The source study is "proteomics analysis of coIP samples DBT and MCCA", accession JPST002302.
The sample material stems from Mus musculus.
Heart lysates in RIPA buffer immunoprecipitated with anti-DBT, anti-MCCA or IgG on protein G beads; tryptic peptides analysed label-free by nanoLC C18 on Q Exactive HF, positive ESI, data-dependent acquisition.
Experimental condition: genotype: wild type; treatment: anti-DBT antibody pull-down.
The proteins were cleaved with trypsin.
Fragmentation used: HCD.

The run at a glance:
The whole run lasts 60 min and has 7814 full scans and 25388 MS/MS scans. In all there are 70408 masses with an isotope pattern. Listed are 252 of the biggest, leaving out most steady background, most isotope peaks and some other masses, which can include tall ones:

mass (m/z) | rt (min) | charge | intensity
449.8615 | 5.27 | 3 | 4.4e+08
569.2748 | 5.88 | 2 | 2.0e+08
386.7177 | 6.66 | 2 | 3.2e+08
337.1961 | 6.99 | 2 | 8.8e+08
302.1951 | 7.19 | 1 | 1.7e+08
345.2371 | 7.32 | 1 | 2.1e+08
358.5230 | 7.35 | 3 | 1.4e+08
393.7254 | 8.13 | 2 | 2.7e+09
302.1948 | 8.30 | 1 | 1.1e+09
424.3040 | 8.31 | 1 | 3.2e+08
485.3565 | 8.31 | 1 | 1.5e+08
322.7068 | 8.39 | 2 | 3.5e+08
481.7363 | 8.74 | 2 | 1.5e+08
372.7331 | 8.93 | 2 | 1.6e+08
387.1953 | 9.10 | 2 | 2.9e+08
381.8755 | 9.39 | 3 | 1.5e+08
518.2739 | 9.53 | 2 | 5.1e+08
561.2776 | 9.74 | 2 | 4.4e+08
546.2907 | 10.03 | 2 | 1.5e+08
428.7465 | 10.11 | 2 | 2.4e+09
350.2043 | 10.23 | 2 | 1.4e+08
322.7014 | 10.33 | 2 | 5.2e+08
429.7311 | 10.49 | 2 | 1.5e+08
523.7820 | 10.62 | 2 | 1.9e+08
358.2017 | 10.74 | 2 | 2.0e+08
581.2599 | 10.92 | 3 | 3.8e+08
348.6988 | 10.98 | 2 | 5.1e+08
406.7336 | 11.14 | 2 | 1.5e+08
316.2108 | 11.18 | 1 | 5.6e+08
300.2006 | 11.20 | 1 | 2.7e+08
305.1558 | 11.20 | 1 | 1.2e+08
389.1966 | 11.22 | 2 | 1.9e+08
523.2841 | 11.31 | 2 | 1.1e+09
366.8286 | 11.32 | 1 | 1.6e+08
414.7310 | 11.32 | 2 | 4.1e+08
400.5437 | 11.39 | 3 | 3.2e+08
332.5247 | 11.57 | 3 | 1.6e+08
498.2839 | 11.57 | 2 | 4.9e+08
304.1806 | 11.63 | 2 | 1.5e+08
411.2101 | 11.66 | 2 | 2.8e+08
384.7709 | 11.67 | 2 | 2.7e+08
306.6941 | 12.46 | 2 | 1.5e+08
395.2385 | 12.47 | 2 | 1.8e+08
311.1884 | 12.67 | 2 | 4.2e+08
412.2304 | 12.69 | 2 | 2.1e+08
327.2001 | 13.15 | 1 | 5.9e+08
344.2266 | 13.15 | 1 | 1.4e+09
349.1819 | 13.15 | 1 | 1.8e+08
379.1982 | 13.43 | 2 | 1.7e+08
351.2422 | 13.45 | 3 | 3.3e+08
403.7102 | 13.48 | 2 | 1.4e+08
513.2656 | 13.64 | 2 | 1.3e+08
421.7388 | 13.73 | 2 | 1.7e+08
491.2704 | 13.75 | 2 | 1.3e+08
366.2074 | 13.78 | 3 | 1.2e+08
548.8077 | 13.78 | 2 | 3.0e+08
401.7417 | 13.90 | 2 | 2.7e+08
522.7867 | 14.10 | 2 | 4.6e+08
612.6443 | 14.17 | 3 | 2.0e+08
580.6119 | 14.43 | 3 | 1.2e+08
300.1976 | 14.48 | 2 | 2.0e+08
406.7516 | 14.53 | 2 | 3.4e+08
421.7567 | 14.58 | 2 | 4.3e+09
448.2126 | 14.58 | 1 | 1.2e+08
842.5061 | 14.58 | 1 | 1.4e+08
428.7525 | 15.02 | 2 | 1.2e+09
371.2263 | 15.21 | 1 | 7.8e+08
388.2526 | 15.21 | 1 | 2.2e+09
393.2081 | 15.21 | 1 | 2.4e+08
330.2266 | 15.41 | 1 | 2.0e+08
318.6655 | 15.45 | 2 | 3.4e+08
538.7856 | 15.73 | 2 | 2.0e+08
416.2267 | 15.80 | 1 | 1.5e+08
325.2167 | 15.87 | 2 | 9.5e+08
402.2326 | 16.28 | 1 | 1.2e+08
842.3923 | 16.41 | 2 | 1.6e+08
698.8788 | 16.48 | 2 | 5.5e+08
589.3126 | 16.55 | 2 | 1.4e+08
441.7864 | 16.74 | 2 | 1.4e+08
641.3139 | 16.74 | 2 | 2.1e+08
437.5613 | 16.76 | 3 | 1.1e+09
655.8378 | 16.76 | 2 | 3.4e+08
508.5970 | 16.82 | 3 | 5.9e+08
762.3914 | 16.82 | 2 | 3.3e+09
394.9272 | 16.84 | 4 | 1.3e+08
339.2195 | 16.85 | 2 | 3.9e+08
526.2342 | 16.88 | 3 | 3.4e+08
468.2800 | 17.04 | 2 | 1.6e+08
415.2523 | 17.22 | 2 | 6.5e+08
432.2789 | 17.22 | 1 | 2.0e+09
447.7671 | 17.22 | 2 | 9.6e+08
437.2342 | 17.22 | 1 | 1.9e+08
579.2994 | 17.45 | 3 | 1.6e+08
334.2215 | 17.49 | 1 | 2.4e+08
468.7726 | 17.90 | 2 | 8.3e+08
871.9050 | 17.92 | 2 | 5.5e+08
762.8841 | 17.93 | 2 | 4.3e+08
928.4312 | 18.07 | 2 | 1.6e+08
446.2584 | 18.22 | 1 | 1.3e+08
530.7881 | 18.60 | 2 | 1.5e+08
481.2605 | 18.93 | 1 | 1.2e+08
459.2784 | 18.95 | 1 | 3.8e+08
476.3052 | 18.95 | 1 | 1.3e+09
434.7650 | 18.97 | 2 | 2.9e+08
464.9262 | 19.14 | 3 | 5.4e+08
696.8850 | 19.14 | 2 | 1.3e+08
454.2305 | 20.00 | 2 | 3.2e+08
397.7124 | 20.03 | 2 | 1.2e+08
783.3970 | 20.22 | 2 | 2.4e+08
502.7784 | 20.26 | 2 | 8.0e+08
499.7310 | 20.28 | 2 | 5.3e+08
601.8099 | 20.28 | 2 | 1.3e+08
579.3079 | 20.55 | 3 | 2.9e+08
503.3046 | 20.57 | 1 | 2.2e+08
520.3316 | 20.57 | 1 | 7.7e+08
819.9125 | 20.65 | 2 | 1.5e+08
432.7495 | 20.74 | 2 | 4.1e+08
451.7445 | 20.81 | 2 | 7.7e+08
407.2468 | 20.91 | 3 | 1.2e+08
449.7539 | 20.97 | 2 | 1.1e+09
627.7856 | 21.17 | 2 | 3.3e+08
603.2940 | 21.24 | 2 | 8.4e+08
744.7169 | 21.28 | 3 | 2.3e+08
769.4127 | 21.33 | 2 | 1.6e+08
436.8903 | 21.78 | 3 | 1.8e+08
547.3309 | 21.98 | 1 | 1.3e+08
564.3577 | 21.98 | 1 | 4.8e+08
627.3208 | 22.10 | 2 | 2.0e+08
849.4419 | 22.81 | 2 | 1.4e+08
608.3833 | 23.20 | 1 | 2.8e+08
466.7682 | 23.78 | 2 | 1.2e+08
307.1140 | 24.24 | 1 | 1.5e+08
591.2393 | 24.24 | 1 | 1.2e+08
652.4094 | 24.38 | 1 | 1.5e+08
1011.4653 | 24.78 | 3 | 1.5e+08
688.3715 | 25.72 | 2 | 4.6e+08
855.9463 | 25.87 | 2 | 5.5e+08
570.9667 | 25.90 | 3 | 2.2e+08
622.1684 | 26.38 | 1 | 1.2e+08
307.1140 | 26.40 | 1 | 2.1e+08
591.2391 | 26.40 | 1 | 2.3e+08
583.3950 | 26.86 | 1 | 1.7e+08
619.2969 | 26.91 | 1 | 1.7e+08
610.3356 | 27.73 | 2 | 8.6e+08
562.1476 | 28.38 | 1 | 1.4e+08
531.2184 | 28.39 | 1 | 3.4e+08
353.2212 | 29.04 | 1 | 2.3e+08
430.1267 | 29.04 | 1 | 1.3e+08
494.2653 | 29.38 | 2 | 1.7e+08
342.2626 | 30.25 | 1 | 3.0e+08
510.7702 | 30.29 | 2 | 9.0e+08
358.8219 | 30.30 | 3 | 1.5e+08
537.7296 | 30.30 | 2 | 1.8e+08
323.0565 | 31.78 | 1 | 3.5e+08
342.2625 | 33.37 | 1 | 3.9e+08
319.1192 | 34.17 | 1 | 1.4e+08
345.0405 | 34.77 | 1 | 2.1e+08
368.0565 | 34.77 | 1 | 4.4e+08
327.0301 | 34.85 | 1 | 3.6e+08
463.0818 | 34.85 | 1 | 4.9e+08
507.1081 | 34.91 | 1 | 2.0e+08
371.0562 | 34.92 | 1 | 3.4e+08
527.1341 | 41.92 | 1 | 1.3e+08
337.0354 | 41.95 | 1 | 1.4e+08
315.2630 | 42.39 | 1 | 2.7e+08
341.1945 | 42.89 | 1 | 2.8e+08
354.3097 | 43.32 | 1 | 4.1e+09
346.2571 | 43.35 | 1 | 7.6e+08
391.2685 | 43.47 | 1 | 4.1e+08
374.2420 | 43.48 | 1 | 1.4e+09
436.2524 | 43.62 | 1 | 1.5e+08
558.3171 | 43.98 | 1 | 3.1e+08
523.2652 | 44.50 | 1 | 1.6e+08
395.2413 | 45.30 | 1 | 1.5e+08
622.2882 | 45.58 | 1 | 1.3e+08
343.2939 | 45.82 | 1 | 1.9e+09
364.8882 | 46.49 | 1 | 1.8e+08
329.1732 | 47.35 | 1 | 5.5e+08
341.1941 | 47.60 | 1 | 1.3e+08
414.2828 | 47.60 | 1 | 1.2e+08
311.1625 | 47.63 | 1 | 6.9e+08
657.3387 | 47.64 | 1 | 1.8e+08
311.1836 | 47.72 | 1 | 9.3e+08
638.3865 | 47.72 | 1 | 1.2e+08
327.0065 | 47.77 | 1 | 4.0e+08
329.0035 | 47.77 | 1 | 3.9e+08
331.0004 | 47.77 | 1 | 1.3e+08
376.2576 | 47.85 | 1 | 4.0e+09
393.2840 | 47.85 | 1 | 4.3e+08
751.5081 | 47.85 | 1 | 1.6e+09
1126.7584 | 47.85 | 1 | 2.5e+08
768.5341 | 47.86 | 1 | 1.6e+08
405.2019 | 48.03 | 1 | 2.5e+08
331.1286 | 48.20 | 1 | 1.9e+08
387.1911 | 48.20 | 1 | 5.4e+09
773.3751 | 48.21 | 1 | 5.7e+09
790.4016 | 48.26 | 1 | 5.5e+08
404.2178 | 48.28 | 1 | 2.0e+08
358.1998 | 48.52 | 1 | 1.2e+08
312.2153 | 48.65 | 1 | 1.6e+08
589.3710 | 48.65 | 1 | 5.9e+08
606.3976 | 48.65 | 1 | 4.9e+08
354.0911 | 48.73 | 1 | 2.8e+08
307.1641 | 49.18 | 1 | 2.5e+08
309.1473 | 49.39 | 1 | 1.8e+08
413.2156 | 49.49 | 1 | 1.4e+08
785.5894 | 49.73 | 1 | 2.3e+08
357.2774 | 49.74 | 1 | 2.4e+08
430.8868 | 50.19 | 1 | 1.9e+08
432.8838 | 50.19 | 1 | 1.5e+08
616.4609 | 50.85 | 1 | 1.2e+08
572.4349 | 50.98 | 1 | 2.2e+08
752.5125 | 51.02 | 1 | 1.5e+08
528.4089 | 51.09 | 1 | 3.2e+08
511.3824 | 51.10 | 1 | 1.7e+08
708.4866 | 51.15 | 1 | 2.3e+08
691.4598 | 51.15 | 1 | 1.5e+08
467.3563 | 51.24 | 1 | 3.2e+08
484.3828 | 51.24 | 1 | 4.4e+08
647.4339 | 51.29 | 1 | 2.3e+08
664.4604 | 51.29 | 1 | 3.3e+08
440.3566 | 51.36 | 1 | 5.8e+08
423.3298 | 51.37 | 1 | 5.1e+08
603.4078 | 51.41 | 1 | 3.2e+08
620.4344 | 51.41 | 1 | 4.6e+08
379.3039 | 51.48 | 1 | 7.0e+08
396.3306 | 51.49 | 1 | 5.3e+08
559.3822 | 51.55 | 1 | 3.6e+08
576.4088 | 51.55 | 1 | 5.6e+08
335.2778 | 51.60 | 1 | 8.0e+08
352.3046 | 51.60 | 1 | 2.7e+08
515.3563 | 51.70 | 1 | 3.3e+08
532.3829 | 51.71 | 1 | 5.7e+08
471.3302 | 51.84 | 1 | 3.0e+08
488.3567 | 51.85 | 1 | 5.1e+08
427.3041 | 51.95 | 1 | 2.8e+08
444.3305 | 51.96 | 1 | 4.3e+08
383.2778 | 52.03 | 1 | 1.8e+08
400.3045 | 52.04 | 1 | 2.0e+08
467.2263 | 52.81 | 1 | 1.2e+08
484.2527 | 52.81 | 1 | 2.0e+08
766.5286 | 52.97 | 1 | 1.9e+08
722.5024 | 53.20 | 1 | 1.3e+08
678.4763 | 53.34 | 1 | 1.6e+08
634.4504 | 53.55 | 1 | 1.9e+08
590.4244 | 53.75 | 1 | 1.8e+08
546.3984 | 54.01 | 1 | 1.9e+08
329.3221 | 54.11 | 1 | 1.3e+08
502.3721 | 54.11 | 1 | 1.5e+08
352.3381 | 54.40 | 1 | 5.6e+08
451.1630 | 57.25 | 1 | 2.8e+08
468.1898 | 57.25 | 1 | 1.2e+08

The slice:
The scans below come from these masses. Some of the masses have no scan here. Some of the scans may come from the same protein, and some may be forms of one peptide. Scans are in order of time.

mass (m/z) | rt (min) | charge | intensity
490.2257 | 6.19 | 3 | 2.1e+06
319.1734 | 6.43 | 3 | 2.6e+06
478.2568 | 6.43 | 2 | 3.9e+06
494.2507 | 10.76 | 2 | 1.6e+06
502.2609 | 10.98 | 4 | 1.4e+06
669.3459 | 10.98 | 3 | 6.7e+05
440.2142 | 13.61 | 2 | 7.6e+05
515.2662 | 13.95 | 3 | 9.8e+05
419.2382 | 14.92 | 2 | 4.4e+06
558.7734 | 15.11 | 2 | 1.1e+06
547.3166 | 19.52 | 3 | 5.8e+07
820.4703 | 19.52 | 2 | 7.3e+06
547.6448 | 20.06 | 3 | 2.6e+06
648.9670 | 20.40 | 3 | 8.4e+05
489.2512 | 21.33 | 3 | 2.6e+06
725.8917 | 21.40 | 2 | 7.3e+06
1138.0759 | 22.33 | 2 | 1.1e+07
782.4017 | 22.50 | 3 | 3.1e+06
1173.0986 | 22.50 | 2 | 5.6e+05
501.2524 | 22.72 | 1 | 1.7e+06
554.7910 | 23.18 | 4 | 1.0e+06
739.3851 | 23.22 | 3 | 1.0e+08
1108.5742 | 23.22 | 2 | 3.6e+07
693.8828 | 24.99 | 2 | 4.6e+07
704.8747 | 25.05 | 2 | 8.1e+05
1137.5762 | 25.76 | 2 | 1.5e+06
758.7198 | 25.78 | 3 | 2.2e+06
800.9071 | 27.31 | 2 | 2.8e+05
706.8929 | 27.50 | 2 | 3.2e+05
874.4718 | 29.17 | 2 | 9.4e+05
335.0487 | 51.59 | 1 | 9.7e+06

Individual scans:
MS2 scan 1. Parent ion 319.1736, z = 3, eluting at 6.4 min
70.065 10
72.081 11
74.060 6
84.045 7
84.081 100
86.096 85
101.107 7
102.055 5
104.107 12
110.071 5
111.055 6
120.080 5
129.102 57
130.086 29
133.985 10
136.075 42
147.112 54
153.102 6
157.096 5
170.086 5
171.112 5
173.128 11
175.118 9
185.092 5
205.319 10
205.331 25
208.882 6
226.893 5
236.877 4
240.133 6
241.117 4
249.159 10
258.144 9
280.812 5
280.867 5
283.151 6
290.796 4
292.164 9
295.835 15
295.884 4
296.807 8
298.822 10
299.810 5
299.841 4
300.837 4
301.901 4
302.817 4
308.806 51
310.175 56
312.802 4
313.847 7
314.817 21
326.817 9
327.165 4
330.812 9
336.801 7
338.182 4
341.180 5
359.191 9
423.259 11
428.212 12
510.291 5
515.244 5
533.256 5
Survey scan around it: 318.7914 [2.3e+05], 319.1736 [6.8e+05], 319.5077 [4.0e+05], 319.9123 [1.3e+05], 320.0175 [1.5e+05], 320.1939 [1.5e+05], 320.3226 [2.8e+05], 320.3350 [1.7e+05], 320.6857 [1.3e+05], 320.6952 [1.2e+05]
What each peak is: [(147.112, "y(1)"), (74.060, "y(1)^2+"), (310.175, "y(2)"), (423.259, "y(3)"), (510.291, "y(4)"), (258.144, "b(2)"), (359.191, "b(3)"), (533.256, "b(5)"), (129.102, "y(1)-H2O"), (130.086, "y(1)-NH3"), (292.164, "y(2)-H2O"), (240.133, "b(2)-H2O"), (241.117, "b(2)-NH3"), (341.180, "b(3)-H2O"), (428.212, "b(4)-H2O"), (515.244, "b(5)-H2O"), (101.107, "a(1)"), (84.045, "E-H2O immonium"), (84.081, "K-NH3 immonium"), (86.096, "L/I immonium"), (102.055, "E immonium"), (136.075, "Y immonium")]
Proposed sequence: KETSSLYK
Confidence: 99%
Protein: Protein NipSnap homolog 2 (Nipsnap2, O55126)

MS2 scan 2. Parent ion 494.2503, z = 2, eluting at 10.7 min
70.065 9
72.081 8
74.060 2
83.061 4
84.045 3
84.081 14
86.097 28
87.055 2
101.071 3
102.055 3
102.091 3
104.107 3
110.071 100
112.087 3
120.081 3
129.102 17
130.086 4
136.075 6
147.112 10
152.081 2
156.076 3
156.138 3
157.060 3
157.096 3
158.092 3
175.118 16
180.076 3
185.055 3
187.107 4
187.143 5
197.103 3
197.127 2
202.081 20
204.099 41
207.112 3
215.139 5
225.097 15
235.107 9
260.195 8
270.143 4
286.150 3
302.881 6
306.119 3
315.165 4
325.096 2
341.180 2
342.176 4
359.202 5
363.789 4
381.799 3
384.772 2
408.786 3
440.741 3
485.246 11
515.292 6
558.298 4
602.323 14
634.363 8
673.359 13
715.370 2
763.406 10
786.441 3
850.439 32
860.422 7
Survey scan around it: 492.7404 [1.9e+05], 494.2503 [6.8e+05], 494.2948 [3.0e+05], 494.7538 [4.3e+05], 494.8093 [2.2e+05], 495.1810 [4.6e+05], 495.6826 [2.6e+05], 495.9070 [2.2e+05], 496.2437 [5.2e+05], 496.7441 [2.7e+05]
What each peak is: [(175.118, "y(1)"), (634.363, "y(5)"), (763.406, "y(6)"), (850.439, "y(7)"), (225.097, "b(2)"), (158.092, "y(1)-NH3"), (286.150, "y(2)-NH3"), (197.103, "a(2)"), (485.246, "p-H2O^2+"), (84.045, "E-H2O immonium"), (86.097, "L/I immonium"), (101.071, "Q immonium"), (102.055, "E immonium"), (110.071, "H immonium"), (112.087, "R-NH3 immonium"), (120.081, "F immonium")]
Proposed sequence: HSEAFLQR
Confidence: 95%
Protein: Mitochondrial import inner membrane translocase subunit Tim29 (Timm29, Q8BGX2)

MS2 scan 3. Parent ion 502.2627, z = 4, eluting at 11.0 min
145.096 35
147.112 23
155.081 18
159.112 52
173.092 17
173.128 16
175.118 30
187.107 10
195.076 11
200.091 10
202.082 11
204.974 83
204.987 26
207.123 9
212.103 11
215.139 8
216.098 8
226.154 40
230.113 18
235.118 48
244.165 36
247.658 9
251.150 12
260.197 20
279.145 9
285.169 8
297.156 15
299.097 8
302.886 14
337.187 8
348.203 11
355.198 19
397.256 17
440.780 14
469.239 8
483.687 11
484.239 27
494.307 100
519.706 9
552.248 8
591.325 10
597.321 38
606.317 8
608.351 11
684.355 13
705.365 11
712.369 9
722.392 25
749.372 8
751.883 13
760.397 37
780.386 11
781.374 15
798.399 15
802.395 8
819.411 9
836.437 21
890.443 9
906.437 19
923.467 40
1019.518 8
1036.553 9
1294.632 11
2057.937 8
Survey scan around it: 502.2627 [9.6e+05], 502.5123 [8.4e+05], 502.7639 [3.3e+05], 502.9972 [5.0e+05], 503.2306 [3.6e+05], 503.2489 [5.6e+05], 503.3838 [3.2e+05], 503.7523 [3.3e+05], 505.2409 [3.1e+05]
What each peak is: [(147.112, "y(1)"), (260.197, "y(2)"), (397.256, "y(3)"), (494.307, "y(4)"), (247.658, "y(4)^2+"), (608.351, "y(5)"), (722.392, "y(6)"), (836.437, "y(7)"), (923.467, "y(8)"), (1036.553, "y(9)"), (1294.632, "y(11)"), (760.397, "y(13)^2+"), (173.092, "b(2)"), (591.325, "y(5)-NH3"), (705.365, "y(6)-NH3"), (819.411, "y(7)-NH3"), (906.437, "y(8)-NH3"), (1019.518, "y(9)-NH3"), (751.883, "y(13)-NH3^2+"), (155.081, "b(2)-H2O"), (469.239, "b(5)-H2O"), (145.096, "a(2)"), (337.187, "PKE-H2O internal"), (348.203, "PHL internal"), (355.198, "PKE internal"), (484.239, "PKEE internal"), (597.321, "PKEEI internal"), (684.355, "PKEEIS internal")]
Proposed sequence: ATQSVPKEEISNNNPHLK
Confidence: 99%
Protein: GrpE protein homolog 1, mitochondrial (Grpel1, Q99LP6)

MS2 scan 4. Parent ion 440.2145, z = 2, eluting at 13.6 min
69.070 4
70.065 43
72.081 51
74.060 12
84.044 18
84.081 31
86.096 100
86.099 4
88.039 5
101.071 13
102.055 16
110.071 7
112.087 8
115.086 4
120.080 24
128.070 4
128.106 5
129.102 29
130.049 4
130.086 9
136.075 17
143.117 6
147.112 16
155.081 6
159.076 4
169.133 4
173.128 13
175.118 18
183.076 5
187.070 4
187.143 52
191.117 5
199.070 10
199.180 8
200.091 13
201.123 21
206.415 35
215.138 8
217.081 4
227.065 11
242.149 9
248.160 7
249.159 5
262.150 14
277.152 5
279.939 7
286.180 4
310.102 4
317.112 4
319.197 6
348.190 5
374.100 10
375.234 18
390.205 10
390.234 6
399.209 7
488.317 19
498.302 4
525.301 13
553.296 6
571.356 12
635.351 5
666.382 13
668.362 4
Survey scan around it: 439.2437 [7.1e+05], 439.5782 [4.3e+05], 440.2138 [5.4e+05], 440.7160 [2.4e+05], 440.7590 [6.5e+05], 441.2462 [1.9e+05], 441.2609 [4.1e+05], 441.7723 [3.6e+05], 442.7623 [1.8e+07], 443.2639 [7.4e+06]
What each peak is: [(175.118, "y(1)"), (262.150, "y(2)"), (375.234, "y(3)"), (488.317, "y(4)"), (635.351, "y(5)"), (130.049, "b(1)"), (571.356, "y(5)-CH4SO"), (227.065, "b(2)-H2O"), (374.100, "b(3)-H2O"), (102.055, "a(1)"), (217.081, "a(2)"), (86.096, "L/I immonium"), (88.039, "D immonium"), (112.087, "R-NH3 immonium")]
Proposed sequence: [+42.0106]-SDM[+15.9949]LLSR
Confidence: 70%
Runners-up: another sequence or form [30%]
Protein: Protein NipSnap homolog 2 (Nipsnap2, O55126), if the peptide is right

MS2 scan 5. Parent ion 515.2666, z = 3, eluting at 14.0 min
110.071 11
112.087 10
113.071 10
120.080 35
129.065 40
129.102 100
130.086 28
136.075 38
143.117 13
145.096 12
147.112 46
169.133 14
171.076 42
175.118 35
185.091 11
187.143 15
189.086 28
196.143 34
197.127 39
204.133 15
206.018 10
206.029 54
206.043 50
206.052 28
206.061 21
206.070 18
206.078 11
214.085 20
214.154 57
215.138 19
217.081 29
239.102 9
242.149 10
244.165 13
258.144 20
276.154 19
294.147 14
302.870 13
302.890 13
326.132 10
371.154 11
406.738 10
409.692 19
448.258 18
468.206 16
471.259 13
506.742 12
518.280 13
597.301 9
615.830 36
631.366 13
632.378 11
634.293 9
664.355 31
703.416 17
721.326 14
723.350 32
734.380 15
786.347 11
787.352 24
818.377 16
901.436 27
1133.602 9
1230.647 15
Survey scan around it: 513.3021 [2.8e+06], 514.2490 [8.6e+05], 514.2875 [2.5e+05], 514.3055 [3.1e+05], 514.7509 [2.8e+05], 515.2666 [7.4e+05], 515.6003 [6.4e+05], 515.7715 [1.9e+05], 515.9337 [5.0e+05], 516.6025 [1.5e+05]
What each peak is: [(147.112, "y(1)"), (276.154, "y(2)"), (518.280, "y(4)"), (631.366, "y(5)"), (1133.602, "y(10)"), (1230.647, "y(11)"), (615.830, "y(11)^2+"), (664.355, "y(12)^2+"), (217.081, "b(2)"), (129.102, "y(1)-H2O"), (130.086, "y(1)-NH3"), (258.144, "y(2)-H2O"), (189.086, "a(2)"), (371.154, "PSAD internal"), (468.206, "PPSAD internal")]
Proposed sequence: TDPPSADKTLLEEK
Confidence: 99%
Protein: GrpE protein homolog 1, mitochondrial (Grpel1, Q99LP6)

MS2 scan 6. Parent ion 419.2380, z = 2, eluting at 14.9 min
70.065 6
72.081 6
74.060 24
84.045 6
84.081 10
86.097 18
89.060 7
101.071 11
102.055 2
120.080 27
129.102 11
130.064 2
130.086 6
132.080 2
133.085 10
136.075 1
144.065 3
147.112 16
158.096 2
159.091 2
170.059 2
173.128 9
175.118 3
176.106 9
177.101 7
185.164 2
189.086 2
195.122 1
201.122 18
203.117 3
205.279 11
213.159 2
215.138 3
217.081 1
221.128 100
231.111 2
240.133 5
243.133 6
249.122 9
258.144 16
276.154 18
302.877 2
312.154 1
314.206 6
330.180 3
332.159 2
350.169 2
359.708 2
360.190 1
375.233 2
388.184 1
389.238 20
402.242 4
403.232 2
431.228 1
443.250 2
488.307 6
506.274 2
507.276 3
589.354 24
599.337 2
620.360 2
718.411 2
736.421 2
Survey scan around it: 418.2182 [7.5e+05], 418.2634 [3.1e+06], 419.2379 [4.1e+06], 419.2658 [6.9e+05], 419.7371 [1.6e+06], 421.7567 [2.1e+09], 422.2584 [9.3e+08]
What each peak is: [(147.112, "y(1)"), (276.154, "y(2)"), (389.238, "y(3)"), (488.307, "y(4)"), (589.354, "y(5)"), (736.421, "y(6)"), (249.122, "b(2)"), (350.169, "b(3)"), (129.102, "y(1)-H2O"), (130.086, "y(1)-NH3"), (258.144, "y(2)-H2O"), (718.411, "y(6)-H2O"), (359.708, "y(6)-H2O^2+"), (231.111, "b(2)-H2O"), (332.159, "b(3)-H2O"), (431.228, "b(4)-H2O"), (74.060, "a(1)"), (221.128, "a(2)"), (173.128, "TV-CO internal"), (185.164, "VI-CO internal"), (201.122, "TV internal"), (213.159, "VI internal"), (215.138, "IE-CO internal"), (243.133, "IE internal"), (314.206, "TVI internal"), (443.250, "TVIE internal"), (72.081, "V immonium"), (84.045, "E-H2O immonium"), (84.081, "K-NH3 immonium"), (86.097, "L/I immonium"), (102.055, "E immonium"), (120.080, "F immonium")]
Proposed sequence: TFTVIEK
Confidence: 99%
Protein: Delta(3,5)-Delta(2,4)-dienoyl-CoA isomerase, mitochondrial (Ech1, O35459)

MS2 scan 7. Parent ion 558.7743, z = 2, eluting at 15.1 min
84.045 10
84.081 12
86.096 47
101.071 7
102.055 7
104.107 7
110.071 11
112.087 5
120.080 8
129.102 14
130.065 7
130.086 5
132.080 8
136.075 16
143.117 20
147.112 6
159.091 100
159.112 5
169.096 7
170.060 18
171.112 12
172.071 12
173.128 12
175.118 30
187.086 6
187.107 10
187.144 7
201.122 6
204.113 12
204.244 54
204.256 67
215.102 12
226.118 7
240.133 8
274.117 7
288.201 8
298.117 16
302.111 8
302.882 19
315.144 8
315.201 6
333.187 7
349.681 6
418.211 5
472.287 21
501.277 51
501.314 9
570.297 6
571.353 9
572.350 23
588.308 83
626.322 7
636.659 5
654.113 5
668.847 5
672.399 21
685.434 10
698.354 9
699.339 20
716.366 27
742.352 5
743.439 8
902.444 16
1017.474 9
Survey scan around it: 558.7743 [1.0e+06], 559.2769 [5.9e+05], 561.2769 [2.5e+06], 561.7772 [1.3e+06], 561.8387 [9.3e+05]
What each peak is: [(175.118, "y(1)"), (333.187, "y(3)"), (501.277, "y(5)"), (588.308, "y(6)"), (716.366, "y(7)"), (902.444, "y(8)"), (1017.474, "y(9)"), (215.102, "b(2)"), (570.297, "y(6)-H2O"), (698.354, "y(7)-H2O"), (699.339, "y(7)-NH3"), (349.681, "y(7)-H2O^2+"), (187.107, "a(2)"), (226.118, "PAG internal"), (84.045, "Q-NH3 immonium"), (101.071, "Q immonium"), (112.087, "R-NH3 immonium"), (159.091, "W immonium")]
Proposed sequence: VDWQSPAGTR
Confidence: 99%
Protein: Transmembrane protein 177 (Tmem177, Q8BPE4)

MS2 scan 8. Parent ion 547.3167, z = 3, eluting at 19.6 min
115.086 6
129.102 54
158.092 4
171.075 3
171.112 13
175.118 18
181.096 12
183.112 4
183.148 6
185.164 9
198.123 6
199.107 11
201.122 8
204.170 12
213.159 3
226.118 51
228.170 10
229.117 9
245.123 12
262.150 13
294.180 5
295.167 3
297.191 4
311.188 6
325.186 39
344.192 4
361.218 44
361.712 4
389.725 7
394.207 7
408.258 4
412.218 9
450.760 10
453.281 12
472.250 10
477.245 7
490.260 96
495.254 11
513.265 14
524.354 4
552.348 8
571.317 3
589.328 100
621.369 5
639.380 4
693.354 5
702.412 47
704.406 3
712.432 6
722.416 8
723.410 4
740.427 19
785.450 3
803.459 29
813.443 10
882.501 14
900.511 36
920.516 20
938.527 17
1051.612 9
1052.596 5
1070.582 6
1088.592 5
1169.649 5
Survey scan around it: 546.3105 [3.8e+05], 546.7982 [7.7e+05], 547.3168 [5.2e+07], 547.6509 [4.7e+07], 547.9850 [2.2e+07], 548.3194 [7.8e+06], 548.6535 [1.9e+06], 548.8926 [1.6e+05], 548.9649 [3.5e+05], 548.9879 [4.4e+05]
What each peak is: [(175.118, "y(1)"), (262.150, "y(2)"), (361.218, "y(3)"), (490.260, "y(4)"), (589.328, "y(5)"), (295.167, "y(5)^2+"), (702.412, "y(6)"), (803.459, "y(7)"), (900.511, "y(8)"), (450.760, "y(8)^2+"), (1088.592, "y(10)"), (228.170, "b(2)"), (453.281, "b(4)"), (552.348, "b(5)"), (639.380, "b(6)"), (740.427, "b(7)"), (938.527, "b(9)"), (1051.612, "b(10)"), (158.092, "y(1)-NH3"), (245.123, "y(2)-NH3"), (344.192, "y(3)-NH3"), (472.250, "y(4)-H2O"), (571.317, "y(5)-H2O"), (785.450, "y(7)-H2O"), (882.501, "y(8)-H2O"), (1070.582, "y(10)-H2O"), (1169.649, "y(11)-H2O"), (621.369, "b(6)-H2O"), (311.188, "b(6)-H2O^2+"), (722.416, "b(7)-H2O"), (361.712, "b(7)-H2O^2+"), (920.516, "b(9)-H2O"), (524.354, "a(5)"), (712.432, "a(7)"), (171.112, "TP-CO internal"), (181.096, "TP-H2O internal"), (185.164, "LV-CO internal"), (198.123, "PQ-CO internal"), (199.107, "TP internal"), (201.122, "VE-CO internal"), (213.159, "LV internal"), (226.118, "PQ internal"), (229.117, "VE internal"), (325.186, "VPQ internal"), (412.218, "PQVS internal"), (513.265, "PQVST internal")]
Proposed sequence: KVPQVSTPTLVEVSR
Confidence: 99%
Protein: Albumin (ALB, P02769, Bos taurus), a common contaminant

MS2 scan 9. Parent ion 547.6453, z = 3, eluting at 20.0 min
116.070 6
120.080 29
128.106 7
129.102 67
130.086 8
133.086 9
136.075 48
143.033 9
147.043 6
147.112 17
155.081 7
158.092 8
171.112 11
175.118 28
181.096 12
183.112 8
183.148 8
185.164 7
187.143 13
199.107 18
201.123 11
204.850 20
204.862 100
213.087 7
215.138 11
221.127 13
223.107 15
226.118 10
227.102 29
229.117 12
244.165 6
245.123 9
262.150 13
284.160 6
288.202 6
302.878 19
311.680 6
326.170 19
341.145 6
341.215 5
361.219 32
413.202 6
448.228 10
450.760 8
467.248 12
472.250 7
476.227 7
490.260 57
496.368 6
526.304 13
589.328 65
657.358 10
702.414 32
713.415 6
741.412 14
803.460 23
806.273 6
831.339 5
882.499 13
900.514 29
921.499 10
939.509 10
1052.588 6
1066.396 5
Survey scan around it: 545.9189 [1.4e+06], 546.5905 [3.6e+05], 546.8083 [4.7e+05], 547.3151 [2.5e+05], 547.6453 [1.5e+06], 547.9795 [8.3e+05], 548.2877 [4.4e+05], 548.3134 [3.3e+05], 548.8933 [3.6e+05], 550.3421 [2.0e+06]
Compared with scan 8, the neutral mass is about 0.99 Da heavier. Shared peaks include scan 8's y(2), y(3), y(4), y(5), y(6), y(7), y(8) and y(8)^2+. Shifted by that mass: that scan's b(7) to 741.412, b(9) to 939.509, b(10) to 1052.588.
What each peak is: [(175.118, "y(1)"), (262.150, "y(2)"), (361.219, "y(3)"), (490.260, "y(4)"), (589.328, "y(5)"), (702.414, "y(6)"), (803.460, "y(7)"), (900.514, "y(8)"), (450.760, "y(8)^2+"), (741.412, "b(7)"), (939.509, "b(9)"), (1052.588, "b(10)"), (158.092, "y(1)-NH3"), (245.123, "y(2)-NH3"), (472.250, "y(4)-H2O"), (882.499, "y(8)-H2O"), (311.680, "b(6)-H2O^2+"), (921.499, "b(9)-H2O"), (713.415, "a(7)"), (326.170, "VPQ[+0.9840] internal"), (413.202, "PQ[+0.9840]VS internal")]
Proposed sequence: KVPQ[+0.9840]VSTPTLVEVSR
Confidence: 90%
Protein: Albumin (ALB, P02769, Bos taurus), a common contaminant

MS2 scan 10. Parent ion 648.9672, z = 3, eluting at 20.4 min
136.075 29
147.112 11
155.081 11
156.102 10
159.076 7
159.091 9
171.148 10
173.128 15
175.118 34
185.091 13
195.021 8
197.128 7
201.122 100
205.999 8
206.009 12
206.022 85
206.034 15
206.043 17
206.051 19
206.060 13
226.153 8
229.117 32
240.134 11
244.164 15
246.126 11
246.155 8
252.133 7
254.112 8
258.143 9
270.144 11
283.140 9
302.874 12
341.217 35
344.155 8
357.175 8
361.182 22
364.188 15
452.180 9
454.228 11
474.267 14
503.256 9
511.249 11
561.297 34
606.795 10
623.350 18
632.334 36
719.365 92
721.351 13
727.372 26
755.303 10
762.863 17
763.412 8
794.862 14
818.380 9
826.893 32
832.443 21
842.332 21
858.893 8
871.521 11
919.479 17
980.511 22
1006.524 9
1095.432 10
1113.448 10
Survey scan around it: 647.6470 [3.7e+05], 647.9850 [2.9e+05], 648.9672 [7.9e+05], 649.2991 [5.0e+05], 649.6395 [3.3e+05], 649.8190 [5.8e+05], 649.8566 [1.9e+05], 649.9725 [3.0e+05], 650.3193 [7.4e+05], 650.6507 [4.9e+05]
What each peak is: no assignments
Proposed sequence: no peptide assigned

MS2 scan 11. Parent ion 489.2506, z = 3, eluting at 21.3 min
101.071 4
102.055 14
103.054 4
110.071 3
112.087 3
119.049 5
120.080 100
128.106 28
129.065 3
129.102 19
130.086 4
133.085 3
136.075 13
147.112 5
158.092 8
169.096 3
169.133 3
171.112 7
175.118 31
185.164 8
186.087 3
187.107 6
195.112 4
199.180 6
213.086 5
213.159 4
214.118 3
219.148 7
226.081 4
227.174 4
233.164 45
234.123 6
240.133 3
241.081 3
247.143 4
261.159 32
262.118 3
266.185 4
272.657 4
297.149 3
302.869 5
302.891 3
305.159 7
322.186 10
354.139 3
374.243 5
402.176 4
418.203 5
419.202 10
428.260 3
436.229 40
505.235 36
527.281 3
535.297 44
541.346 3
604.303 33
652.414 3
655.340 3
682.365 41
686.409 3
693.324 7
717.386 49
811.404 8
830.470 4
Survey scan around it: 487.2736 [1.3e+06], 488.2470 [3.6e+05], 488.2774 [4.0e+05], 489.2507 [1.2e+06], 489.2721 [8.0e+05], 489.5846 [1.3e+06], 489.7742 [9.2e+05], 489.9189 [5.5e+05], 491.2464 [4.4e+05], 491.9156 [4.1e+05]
What each peak is: [(175.118, "y(1)"), (322.186, "y(2)"), (436.229, "y(3)"), (535.297, "y(4)"), (682.365, "y(5)"), (811.404, "y(6)"), (527.281, "b(4)"), (655.340, "b(5)"), (158.092, "y(1)-NH3"), (305.159, "y(2)-NH3"), (419.202, "y(3)-NH3"), (266.185, "b(2)-H2O"), (128.106, "a(1)"), (214.118, "VN internal"), (219.148, "FV-CO internal"), (234.123, "NF-CO internal"), (247.143, "FV internal"), (262.118, "NF internal"), (101.071, "Q immonium"), (102.055, "E immonium"), (112.087, "R-NH3 immonium"), (120.080, "F immonium")]
Proposed sequence: [+42.0106]-LKENQEFVNFR
Confidence: 80%
Runners-up: LK[+42.0106]ENQEFVNFR [5%]; another sequence or form [15%]
Protein: Protein NipSnap homolog 2 (Nipsnap2, O55126)

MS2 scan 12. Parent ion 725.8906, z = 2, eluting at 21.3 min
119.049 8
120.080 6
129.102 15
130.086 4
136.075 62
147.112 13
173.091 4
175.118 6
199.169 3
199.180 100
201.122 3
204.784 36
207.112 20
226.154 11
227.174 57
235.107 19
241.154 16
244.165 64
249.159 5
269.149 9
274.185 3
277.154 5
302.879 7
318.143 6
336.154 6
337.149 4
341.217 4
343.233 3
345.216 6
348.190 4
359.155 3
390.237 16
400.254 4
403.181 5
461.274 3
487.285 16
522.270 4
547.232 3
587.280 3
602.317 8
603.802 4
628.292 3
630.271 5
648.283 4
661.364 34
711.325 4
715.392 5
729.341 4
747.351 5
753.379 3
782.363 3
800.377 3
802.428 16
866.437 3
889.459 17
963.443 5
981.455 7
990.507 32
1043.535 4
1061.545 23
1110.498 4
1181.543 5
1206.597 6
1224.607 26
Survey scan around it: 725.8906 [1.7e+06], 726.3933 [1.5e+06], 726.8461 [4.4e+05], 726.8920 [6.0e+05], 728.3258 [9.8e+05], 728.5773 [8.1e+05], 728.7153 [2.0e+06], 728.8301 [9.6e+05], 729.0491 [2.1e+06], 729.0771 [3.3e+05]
What each peak is: [(147.112, "y(1)"), (244.165, "y(2)"), (343.233, "y(3)"), (400.254, "y(4)"), (487.285, "y(5)"), (602.317, "y(6)"), (715.392, "y(7)"), (802.428, "y(8)"), (889.459, "y(9)"), (990.507, "y(10)"), (1061.545, "y(11)"), (1224.607, "y(12)"), (227.174, "b(2)"), (390.237, "b(3)"), (461.274, "b(4)"), (129.102, "y(1)-H2O"), (130.086, "y(1)-NH3"), (226.154, "y(2)-H2O"), (1043.535, "y(11)-H2O"), (522.270, "y(11)-H2O^2+"), (1206.597, "y(12)-H2O"), (603.802, "y(12)-H2O^2+"), (199.180, "a(2)"), (173.091, "AT internal"), (201.122, "SL internal"), (207.112, "YA-CO internal"), (235.107, "YA internal"), (249.159, "IY-CO internal"), (277.154, "IY internal"), (318.143, "YAT-H2O internal"), (336.154, "YAT internal"), (348.190, "IYA internal"), (359.155, "DSGV internal"), (403.181, "SSLD internal"), (136.075, "Y immonium")]
Proposed sequence: LIYATSSLDSGVPK
Confidence: 99%
Protein: Immunoglobulin kappa chain variable 9-120 (Igkv9-120, P01639)

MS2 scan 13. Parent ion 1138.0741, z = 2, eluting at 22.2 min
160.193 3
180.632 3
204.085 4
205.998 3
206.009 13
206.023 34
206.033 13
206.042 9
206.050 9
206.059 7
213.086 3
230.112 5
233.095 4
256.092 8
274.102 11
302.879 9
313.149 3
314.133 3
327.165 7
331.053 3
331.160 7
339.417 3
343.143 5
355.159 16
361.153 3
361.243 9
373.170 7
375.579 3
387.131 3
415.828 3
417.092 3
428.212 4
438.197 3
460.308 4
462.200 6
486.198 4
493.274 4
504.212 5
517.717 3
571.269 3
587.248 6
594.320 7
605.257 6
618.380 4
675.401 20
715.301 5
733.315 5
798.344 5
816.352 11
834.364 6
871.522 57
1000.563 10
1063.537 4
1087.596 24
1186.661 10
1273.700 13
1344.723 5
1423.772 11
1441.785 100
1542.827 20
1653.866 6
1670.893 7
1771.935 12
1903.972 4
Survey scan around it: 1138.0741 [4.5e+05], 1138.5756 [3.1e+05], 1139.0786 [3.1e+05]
What each peak is: [(361.243, "y(3)"), (460.308, "y(4)"), (618.380, "y(6)"), (675.401, "y(7)"), (871.522, "y(9)"), (1000.563, "y(10)"), (1087.596, "y(11)"), (1186.661, "y(12)"), (1273.700, "y(13)"), (1344.723, "y(14)"), (1441.785, "y(15)"), (1542.827, "y(16)"), (1670.893, "y(17)"), (1771.935, "y(18)"), (504.212, "b(4)"), (605.257, "b(5)"), (733.315, "b(6)"), (834.364, "b(7)"), (1423.772, "y(15)-H2O"), (1653.866, "y(17)-NH3"), (486.198, "b(4)-H2O"), (587.248, "b(5)-H2O"), (715.301, "b(6)-H2O"), (816.352, "b(7)-H2O"), (230.112, "a(2)"), (313.149, "TQT-H2O internal"), (314.133, "SEP internal"), (327.165, "QTP internal"), (331.160, "TQT internal"), (428.212, "TQTP internal"), (571.269, "PASVSE internal")]
Proposed sequence: [+43.0058]-DVVM[+15.9949]TQTPASVSEPVGGTVTIK
Confidence: 55%
Runners-up: another sequence or form [45%]

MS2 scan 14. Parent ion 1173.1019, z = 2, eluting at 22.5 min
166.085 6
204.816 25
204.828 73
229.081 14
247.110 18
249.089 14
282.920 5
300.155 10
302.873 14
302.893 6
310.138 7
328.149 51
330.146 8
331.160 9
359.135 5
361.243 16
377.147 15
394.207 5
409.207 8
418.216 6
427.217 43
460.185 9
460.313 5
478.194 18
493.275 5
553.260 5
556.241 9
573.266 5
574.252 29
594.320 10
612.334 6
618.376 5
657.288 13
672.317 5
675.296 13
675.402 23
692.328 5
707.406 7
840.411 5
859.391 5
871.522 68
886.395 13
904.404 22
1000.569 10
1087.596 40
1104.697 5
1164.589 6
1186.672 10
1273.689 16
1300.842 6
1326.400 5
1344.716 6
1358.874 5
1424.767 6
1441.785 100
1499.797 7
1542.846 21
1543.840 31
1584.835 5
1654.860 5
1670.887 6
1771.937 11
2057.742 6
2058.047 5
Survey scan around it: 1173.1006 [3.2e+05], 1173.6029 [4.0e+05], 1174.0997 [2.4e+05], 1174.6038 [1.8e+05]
What each peak is: [(361.243, "y(3)"), (460.313, "y(4)"), (618.376, "y(6)"), (675.402, "y(7)"), (871.522, "y(9)"), (1000.569, "y(10)"), (1087.596, "y(11)"), (1186.672, "y(12)"), (1273.689, "y(13)"), (1441.785, "y(15)"), (1542.846, "y(16)"), (1670.887, "y(17)"), (1771.937, "y(18)"), (328.149, "b(3)"), (427.217, "b(4)"), (574.252, "b(5)"), (675.296, "b(6)"), (904.404, "b(8)"), (1424.767, "y(15)-NH3"), (310.138, "b(3)-H2O"), (409.207, "b(4)-H2O"), (556.241, "b(5)-H2O"), (657.288, "b(6)-H2O"), (840.411, "b(8)-CH4SO"), (886.395, "b(8)-H2O"), (300.155, "a(3)"), (1164.589, "p-NH3^2+"), (247.110, "VM[+15.9949] internal"), (249.089, "M[+15.9949]T internal"), (331.160, "TQT internal"), (359.135, "M[+15.9949]TQ-H2O internal"), (377.147, "M[+15.9949]TQ internal"), (478.194, "M[+15.9949]TQT internal"), (1543.840, "y(16) M+1")]
Proposed sequence: [+27.9949]-ADIVM[+15.9949]TQTPASVSEPVGGTVTIK
Confidence: 85%
Runners-up: another sequence or form [15%]

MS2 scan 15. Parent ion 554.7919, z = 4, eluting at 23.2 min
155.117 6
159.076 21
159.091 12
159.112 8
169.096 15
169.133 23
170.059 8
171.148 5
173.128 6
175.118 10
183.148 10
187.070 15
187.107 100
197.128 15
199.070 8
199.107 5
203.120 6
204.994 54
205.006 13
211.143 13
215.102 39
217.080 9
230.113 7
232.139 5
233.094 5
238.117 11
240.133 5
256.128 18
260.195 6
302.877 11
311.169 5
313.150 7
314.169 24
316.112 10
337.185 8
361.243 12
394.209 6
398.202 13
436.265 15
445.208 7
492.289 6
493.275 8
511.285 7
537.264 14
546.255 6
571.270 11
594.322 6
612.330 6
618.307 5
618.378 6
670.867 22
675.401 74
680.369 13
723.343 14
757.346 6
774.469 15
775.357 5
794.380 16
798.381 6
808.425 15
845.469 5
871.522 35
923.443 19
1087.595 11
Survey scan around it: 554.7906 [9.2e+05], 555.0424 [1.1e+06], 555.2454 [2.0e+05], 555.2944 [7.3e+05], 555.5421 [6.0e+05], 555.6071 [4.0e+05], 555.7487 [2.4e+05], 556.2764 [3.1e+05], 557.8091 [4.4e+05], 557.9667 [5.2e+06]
What each peak is: [(260.195, "y(2)"), (361.243, "y(3)"), (618.378, "y(6)"), (675.401, "y(7)"), (774.469, "y(8)"), (871.522, "y(9)"), (436.265, "y(9)^2+"), (1087.595, "y(11)"), (215.102, "b(2)"), (314.169, "b(3)"), (445.208, "b(4)"), (546.255, "b(5)"), (775.357, "b(7)"), (757.346, "b(7)-H2O"), (187.107, "a(2)"), (238.117, "PAS-H2O internal"), (256.128, "PAS internal"), (311.169, "PVGG internal"), (398.202, "QTPA internal"), (511.285, "PVGGTV internal"), (571.270, "PASVSE internal")]
Proposed sequence: DVVMTQTPASVSEPVGGTVTIK
Confidence: 99%

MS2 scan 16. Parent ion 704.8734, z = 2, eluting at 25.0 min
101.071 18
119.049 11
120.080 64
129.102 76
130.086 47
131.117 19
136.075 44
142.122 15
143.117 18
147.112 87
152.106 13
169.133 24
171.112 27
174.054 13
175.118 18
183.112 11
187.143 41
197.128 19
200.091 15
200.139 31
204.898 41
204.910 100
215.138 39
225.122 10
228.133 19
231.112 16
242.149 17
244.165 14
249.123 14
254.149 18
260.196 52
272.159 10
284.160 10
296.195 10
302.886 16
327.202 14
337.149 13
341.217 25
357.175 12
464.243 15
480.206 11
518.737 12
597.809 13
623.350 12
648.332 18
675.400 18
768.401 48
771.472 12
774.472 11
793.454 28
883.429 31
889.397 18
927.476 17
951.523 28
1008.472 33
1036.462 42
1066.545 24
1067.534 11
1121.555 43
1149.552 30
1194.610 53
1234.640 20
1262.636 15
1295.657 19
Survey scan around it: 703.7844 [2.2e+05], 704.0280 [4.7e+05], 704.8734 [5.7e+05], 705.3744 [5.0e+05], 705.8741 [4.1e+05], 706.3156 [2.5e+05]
What each peak is: [(147.112, "y(1)"), (260.196, "y(2)"), (771.472, "y(7)"), (1066.545, "y(10)"), (1194.610, "y(12)"), (597.809, "y(12)^2+"), (1295.657, "y(13)"), (648.332, "y(13)^2+"), (215.138, "b(2)"), (272.159, "b(3)"), (480.206, "b(5)"), (889.397, "b(10)"), (1036.462, "b(11)"), (1149.552, "b(12)"), (1262.636, "b(13)"), (129.102, "y(1)-H2O"), (130.086, "y(1)-NH3"), (197.128, "b(2)-H2O"), (254.149, "b(3)-H2O"), (187.143, "a(2)"), (244.165, "a(3)"), (1008.472, "a(11)"), (1121.555, "a(12)"), (1234.640, "a(13)"), (120.080, "F immonium")]
Proposed sequence: LTGADGTPPGFLLK + a sodium ion in place of a proton (+21.982 Da) (site open)
Confidence: 90%
Protein: Mitochondrial 2-oxoglutarate/malate carrier protein (Slc25a11, Q9CR62)

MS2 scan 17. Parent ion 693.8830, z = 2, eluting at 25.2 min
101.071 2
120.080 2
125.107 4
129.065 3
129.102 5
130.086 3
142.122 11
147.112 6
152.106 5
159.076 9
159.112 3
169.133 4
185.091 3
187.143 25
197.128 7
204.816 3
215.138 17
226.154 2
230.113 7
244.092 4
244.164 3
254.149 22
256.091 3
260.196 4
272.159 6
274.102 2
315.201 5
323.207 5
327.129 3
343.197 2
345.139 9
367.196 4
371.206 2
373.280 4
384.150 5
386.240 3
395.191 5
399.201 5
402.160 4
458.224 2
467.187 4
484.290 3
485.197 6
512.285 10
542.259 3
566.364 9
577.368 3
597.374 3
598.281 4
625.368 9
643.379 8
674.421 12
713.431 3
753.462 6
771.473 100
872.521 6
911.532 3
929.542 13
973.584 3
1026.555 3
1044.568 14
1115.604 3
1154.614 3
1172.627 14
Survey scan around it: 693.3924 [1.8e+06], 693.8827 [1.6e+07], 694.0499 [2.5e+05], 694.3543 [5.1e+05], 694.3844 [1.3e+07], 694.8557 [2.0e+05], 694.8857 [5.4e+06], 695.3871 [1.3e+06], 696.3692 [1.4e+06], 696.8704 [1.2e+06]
Compared with scan 16, the neutral mass is about 21.98 Da lighter. The peaks in common include scan 16's b(2), b(3), y(1), y(2) and y(7). Shifted by that mass: that scan's b(5) to 458.224, y(10) to 1044.568, y(12) to 1172.627.
What each peak is: [(147.112, "y(1)"), (260.196, "y(2)"), (373.280, "y(3)"), (577.368, "y(5)"), (674.421, "y(6)"), (771.473, "y(7)"), (386.240, "y(7)^2+"), (872.521, "y(8)"), (929.542, "y(9)"), (1044.568, "y(10)"), (1115.604, "y(11)"), (1172.627, "y(12)"), (215.138, "b(2)"), (272.159, "b(3)"), (343.197, "b(4)"), (458.224, "b(5)"), (129.102, "y(1)-H2O"), (130.086, "y(1)-NH3"), (911.532, "y(9)-H2O"), (1026.555, "y(10)-H2O"), (1154.614, "y(12)-H2O"), (197.128, "b(2)-H2O"), (254.149, "b(3)-H2O"), (598.281, "b(7)-H2O"), (187.143, "a(2)"), (244.164, "a(3)"), (315.201, "a(4)"), (101.071, "GA-CO internal"), (129.065, "GA internal"), (159.076, "TG internal"), (230.113, "TGA internal"), (244.092, "GAD internal"), (256.091, "DGT-H2O internal"), (274.102, "DGT internal"), (345.139, "TGAD internal"), (399.201, "PPGF internal"), (512.285, "PPGFL internal"), (625.368, "PPGFLL internal"), (120.080, "F immonium")]
Proposed sequence: LTGADGTPPGFLLK
Confidence: 99%
Protein: Mitochondrial 2-oxoglutarate/malate carrier protein (Slc25a11, Q9CR62)

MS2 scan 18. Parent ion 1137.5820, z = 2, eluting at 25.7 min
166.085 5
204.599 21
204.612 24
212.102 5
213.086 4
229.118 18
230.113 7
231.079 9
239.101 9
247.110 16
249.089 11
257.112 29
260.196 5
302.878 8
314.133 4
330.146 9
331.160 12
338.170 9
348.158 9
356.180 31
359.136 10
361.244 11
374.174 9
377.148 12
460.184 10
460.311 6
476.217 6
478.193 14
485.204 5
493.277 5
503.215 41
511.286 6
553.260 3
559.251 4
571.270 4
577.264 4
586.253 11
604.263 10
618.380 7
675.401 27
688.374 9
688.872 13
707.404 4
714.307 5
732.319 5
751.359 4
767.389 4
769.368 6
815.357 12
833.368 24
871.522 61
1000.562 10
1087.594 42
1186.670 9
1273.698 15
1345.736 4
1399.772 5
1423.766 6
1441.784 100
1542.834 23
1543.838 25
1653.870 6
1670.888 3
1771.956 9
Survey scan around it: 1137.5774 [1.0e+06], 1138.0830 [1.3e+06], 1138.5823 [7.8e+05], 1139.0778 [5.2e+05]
Compared with scan 15, the neutral mass is about 58.01 Da heavier. Recurring here: scan 15's y(2), y(3), y(6), y(7), y(9) and y(11). Shifted by that mass: scan 15's b(4) to 503.215, b(5) to 604.263, b(7) to 833.368.
What each peak is: [(260.196, "y(2)"), (361.244, "y(3)"), (460.311, "y(4)"), (618.380, "y(6)"), (675.401, "y(7)"), (871.522, "y(9)"), (1000.562, "y(10)"), (1087.594, "y(11)"), (1186.670, "y(12)"), (1273.698, "y(13)"), (1441.784, "y(15)"), (1542.834, "y(16)"), (1670.888, "y(17)"), (257.112, "b(2)"), (356.180, "b(3)"), (503.215, "b(4)"), (604.263, "b(5)"), (732.319, "b(6)"), (833.368, "b(7)"), (1423.766, "y(15)-H2O"), (1653.870, "y(17)-NH3"), (239.101, "b(2)-H2O"), (338.170, "b(3)-H2O"), (485.204, "b(4)-H2O"), (586.253, "b(5)-H2O"), (714.307, "b(6)-H2O"), (769.368, "b(7)-CH4SO"), (815.357, "b(7)-H2O"), (229.118, "a(2)"), (212.102, "TQ-H2O internal"), (230.113, "TQ internal"), (231.079, "M[+15.9949]T-H2O internal"), (247.110, "VM[+15.9949] internal"), (249.089, "M[+15.9949]T internal"), (314.133, "SEP internal"), (330.146, "VM[+15.9949]T-H2O internal"), (331.160, "TQT internal"), (348.158, "VM[+15.9949]T internal"), (359.136, "M[+15.9949]TQ-H2O internal"), (377.148, "M[+15.9949]TQ internal"), (476.217, "VM[+15.9949]TQ internal"), (478.193, "M[+15.9949]TQT internal"), (511.286, "PVGGTV internal"), (571.270, "PASVSE internal"), (1543.838, "y(16) M+1")]
Proposed sequence: [+42.0106]-DVVM[+15.9949]TQTPASVSEPVGGTVTIK
Confidence: 99%

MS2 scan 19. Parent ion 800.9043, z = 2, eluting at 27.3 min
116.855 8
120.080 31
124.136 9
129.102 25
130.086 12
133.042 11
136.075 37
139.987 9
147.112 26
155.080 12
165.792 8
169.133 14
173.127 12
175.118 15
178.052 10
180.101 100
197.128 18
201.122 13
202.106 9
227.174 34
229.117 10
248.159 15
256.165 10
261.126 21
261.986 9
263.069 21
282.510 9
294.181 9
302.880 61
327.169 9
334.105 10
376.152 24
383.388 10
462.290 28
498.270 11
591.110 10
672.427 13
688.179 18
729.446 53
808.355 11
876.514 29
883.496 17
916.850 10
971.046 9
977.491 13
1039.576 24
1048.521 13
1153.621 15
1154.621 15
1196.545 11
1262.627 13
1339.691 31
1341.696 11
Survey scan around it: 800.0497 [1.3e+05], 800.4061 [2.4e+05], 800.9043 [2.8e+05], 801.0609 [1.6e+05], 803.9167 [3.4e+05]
What each peak is: [(147.112, "y(1)"), (248.159, "y(2)"), (462.290, "y(4)"), (672.427, "y(6)"), (729.446, "y(7)"), (876.514, "y(8)"), (1039.576, "y(9)"), (1153.621, "y(10)"), (1339.691, "y(12)"), (261.126, "b(2)"), (376.152, "b(3)"), (129.102, "y(1)-H2O"), (130.086, "y(1)-NH3"), (197.128, "b(2)-CH4SO"), (334.105, "M[+15.9949]DA internal"), (120.080, "F immonium"), (136.075, "Y immonium"), (1154.621, "y(10) M+1")]
Proposed sequence: IM[+15.9949]DANYFGPITLTK as its M+1 isotope
Confidence: 99%
Protein: Dehydrogenase/reductase SDR family member 7C (Dhrs7c, Q8CHS7)

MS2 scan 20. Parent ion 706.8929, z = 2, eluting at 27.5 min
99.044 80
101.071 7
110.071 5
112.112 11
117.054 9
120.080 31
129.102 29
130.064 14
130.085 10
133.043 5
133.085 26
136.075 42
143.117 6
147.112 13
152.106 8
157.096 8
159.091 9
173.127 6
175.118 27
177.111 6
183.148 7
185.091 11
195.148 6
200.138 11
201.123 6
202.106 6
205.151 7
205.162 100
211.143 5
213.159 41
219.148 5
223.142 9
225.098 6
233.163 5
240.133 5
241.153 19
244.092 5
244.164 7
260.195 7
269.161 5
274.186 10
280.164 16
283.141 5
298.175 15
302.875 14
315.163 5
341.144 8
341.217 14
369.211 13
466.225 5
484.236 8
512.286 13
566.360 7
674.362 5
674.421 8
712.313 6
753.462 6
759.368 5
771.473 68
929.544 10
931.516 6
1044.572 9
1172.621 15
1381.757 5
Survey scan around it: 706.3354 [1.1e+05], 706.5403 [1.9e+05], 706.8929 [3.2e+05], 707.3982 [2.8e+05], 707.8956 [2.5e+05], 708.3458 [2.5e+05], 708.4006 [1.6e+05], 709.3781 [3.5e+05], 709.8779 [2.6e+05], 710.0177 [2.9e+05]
Against scan 17, this peptide measures about 26.02 Da heavier. The peaks in common include scan 17's y(1), y(2), y(6), y(7), y(9), y(10) and y(12). Moved by the same mass: that scan's b(2) to 241.153, b(3) to 298.175, b(4) to 369.211, b(5) to 484.236.
What each peak is: [(147.112, "y(1)"), (260.195, "y(2)"), (674.421, "y(6)"), (771.473, "y(7)"), (929.544, "y(9)"), (1044.572, "y(10)"), (1172.621, "y(12)"), (241.153, "b(2)"), (298.175, "b(3)"), (369.211, "b(4)"), (484.236, "b(5)"), (129.102, "y(1)-H2O"), (130.085, "y(1)-NH3"), (223.142, "b(2)-H2O"), (280.164, "b(3)-H2O"), (466.225, "b(5)-H2O"), (112.112, "a(1)"), (213.159, "a(2)"), (341.217, "a(4)"), (244.092, "GAD internal"), (512.286, "PPGFL internal"), (120.080, "F immonium")]
Proposed sequence: [+26.0157]-LTGADGTPPGFLLK
Confidence: 85%
Runners-up: another sequence or form [15%]
Protein: Mitochondrial 2-oxoglutarate/malate carrier protein (Slc25a11, Q9CR62)

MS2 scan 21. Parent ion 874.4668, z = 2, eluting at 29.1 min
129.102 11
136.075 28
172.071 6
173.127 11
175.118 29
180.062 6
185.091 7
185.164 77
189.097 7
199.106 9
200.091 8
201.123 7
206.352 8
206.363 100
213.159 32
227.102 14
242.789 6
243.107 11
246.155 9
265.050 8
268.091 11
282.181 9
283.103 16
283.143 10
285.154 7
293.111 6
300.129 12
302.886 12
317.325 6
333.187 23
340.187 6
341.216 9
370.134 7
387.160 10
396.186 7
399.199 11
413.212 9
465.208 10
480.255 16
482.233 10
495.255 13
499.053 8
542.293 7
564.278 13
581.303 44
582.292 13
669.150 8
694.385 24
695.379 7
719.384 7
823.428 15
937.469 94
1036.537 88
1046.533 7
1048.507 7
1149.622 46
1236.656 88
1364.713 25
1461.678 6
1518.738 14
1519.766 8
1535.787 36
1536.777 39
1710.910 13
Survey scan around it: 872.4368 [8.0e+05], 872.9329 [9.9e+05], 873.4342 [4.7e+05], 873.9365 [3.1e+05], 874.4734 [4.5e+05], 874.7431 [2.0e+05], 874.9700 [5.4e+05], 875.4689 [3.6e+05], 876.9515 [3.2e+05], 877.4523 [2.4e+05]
What each peak is: [(175.118, "y(1)"), (246.155, "y(2)"), (333.187, "y(3)"), (480.255, "y(4)"), (581.303, "y(5)"), (694.385, "y(6)"), (823.428, "y(7)"), (937.469, "y(8)"), (1036.537, "y(9)"), (1149.622, "y(10)"), (1236.656, "y(11)"), (1364.713, "y(12)"), (1535.787, "y(14)"), (213.159, "b(2)"), (564.278, "y(5)-NH3"), (1518.738, "y(14)-NH3"), (495.255, "b(5)-NH3"), (582.292, "b(6)-NH3"), (185.164, "a(2)"), (172.071, "GN internal"), (173.127, "SL-CO internal"), (201.123, "SL internal"), (243.107, "NQ internal"), (285.154, "IGN internal"), (300.129, "GNQ internal"), (387.160, "GNQS internal"), (413.212, "IGNQ internal")]
Proposed sequence: VIGNQSLVNELTFSAR
Confidence: 99%
Protein: Delta(3,5)-Delta(2,4)-dienoyl-CoA isomerase, mitochondrial (Ech1, O35459)

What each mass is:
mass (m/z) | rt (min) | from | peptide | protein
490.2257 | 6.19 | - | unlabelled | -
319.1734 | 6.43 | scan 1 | KETSSLYK | Nipsnap2
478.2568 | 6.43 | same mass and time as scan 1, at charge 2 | KETSSLYK | Nipsnap2
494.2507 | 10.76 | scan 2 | HSEAFLQR | Timm29
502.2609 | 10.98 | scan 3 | ATQSVPKEEISNNNPHLK | Grpel1
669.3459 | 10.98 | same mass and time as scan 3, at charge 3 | ATQSVPKEEISNNNPHLK | Grpel1
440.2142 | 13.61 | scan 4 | [+42.0106]-SDM[+15.9949]LLSR (uncertain) | Nipsnap2, if the peptide is right
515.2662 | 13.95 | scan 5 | TDPPSADKTLLEEK | Grpel1
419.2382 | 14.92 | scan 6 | TFTVIEK | Ech1
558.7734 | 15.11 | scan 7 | VDWQSPAGTR | Tmem177
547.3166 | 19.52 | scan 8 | KVPQVSTPTLVEVSR | ALB of Bos taurus, a contaminant
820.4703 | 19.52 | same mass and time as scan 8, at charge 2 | KVPQVSTPTLVEVSR | ALB of Bos taurus, a contaminant
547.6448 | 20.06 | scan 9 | KVPQ[+0.9840]VSTPTLVEVSR | ALB of Bos taurus, a contaminant
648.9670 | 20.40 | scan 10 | unlabelled | -
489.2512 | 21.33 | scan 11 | [+42.0106]-LKENQEFVNFR (site uncertain) | Nipsnap2
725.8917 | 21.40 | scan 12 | LIYATSSLDSGVPK | Igkv9-120
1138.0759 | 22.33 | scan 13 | [+43.0058]-DVVM[+15.9949]TQTPASVSEPVGGTVTIK (uncertain) | -
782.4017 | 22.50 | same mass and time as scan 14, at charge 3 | [+27.9949]-ADIVM[+15.9949]TQTPASVSEPVGGTVTIK | -
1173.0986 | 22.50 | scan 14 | [+27.9949]-ADIVM[+15.9949]TQTPASVSEPVGGTVTIK | -
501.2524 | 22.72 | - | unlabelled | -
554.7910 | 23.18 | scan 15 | DVVMTQTPASVSEPVGGTVTIK | -
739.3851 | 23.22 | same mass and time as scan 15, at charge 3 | DVVMTQTPASVSEPVGGTVTIK | -
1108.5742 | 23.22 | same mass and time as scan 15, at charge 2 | DVVMTQTPASVSEPVGGTVTIK | -
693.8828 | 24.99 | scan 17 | LTGADGTPPGFLLK | Slc25a11
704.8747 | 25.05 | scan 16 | LTGADGTPPGFLLK with a sodium ion in place of a proton (+21.982 Da); the site is not settled | Slc25a11
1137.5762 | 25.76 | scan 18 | [+42.0106]-DVVM[+15.9949]TQTPASVSEPVGGTVTIK | -
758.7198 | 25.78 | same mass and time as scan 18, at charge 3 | [+42.0106]-DVVM[+15.9949]TQTPASVSEPVGGTVTIK | -
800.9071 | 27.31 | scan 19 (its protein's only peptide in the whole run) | IM[+15.9949]DANYFGPITLTK as its M+1 isotope | Dhrs7c (rests on one peptide)
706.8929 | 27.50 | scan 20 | [+26.0157]-LTGADGTPPGFLLK | Slc25a11
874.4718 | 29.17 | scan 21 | VIGNQSLVNELTFSAR | Ech1
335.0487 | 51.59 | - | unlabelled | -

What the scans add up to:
- Scans 1 and 11: 2 peptides of Protein NipSnap homolog 2 (Nipsnap2, O55126). These scans cover residues 63-70 and 139-149 of its 281 residues. Scan 4 may belong here too.
- Scans 3 and 5: 2 peptides of GrpE protein homolog 1, mitochondrial (Grpel1, Q99LP6). These scans cover residues 51-64 and 121-138 of its 217 residues.
- Scans 6 and 21: 2 peptides of Delta(3,5)-Delta(2,4)-dienoyl-CoA isomerase, mitochondrial (Ech1, O35459). These scans cover residues 151-157 and 214-229 of its 327 residues.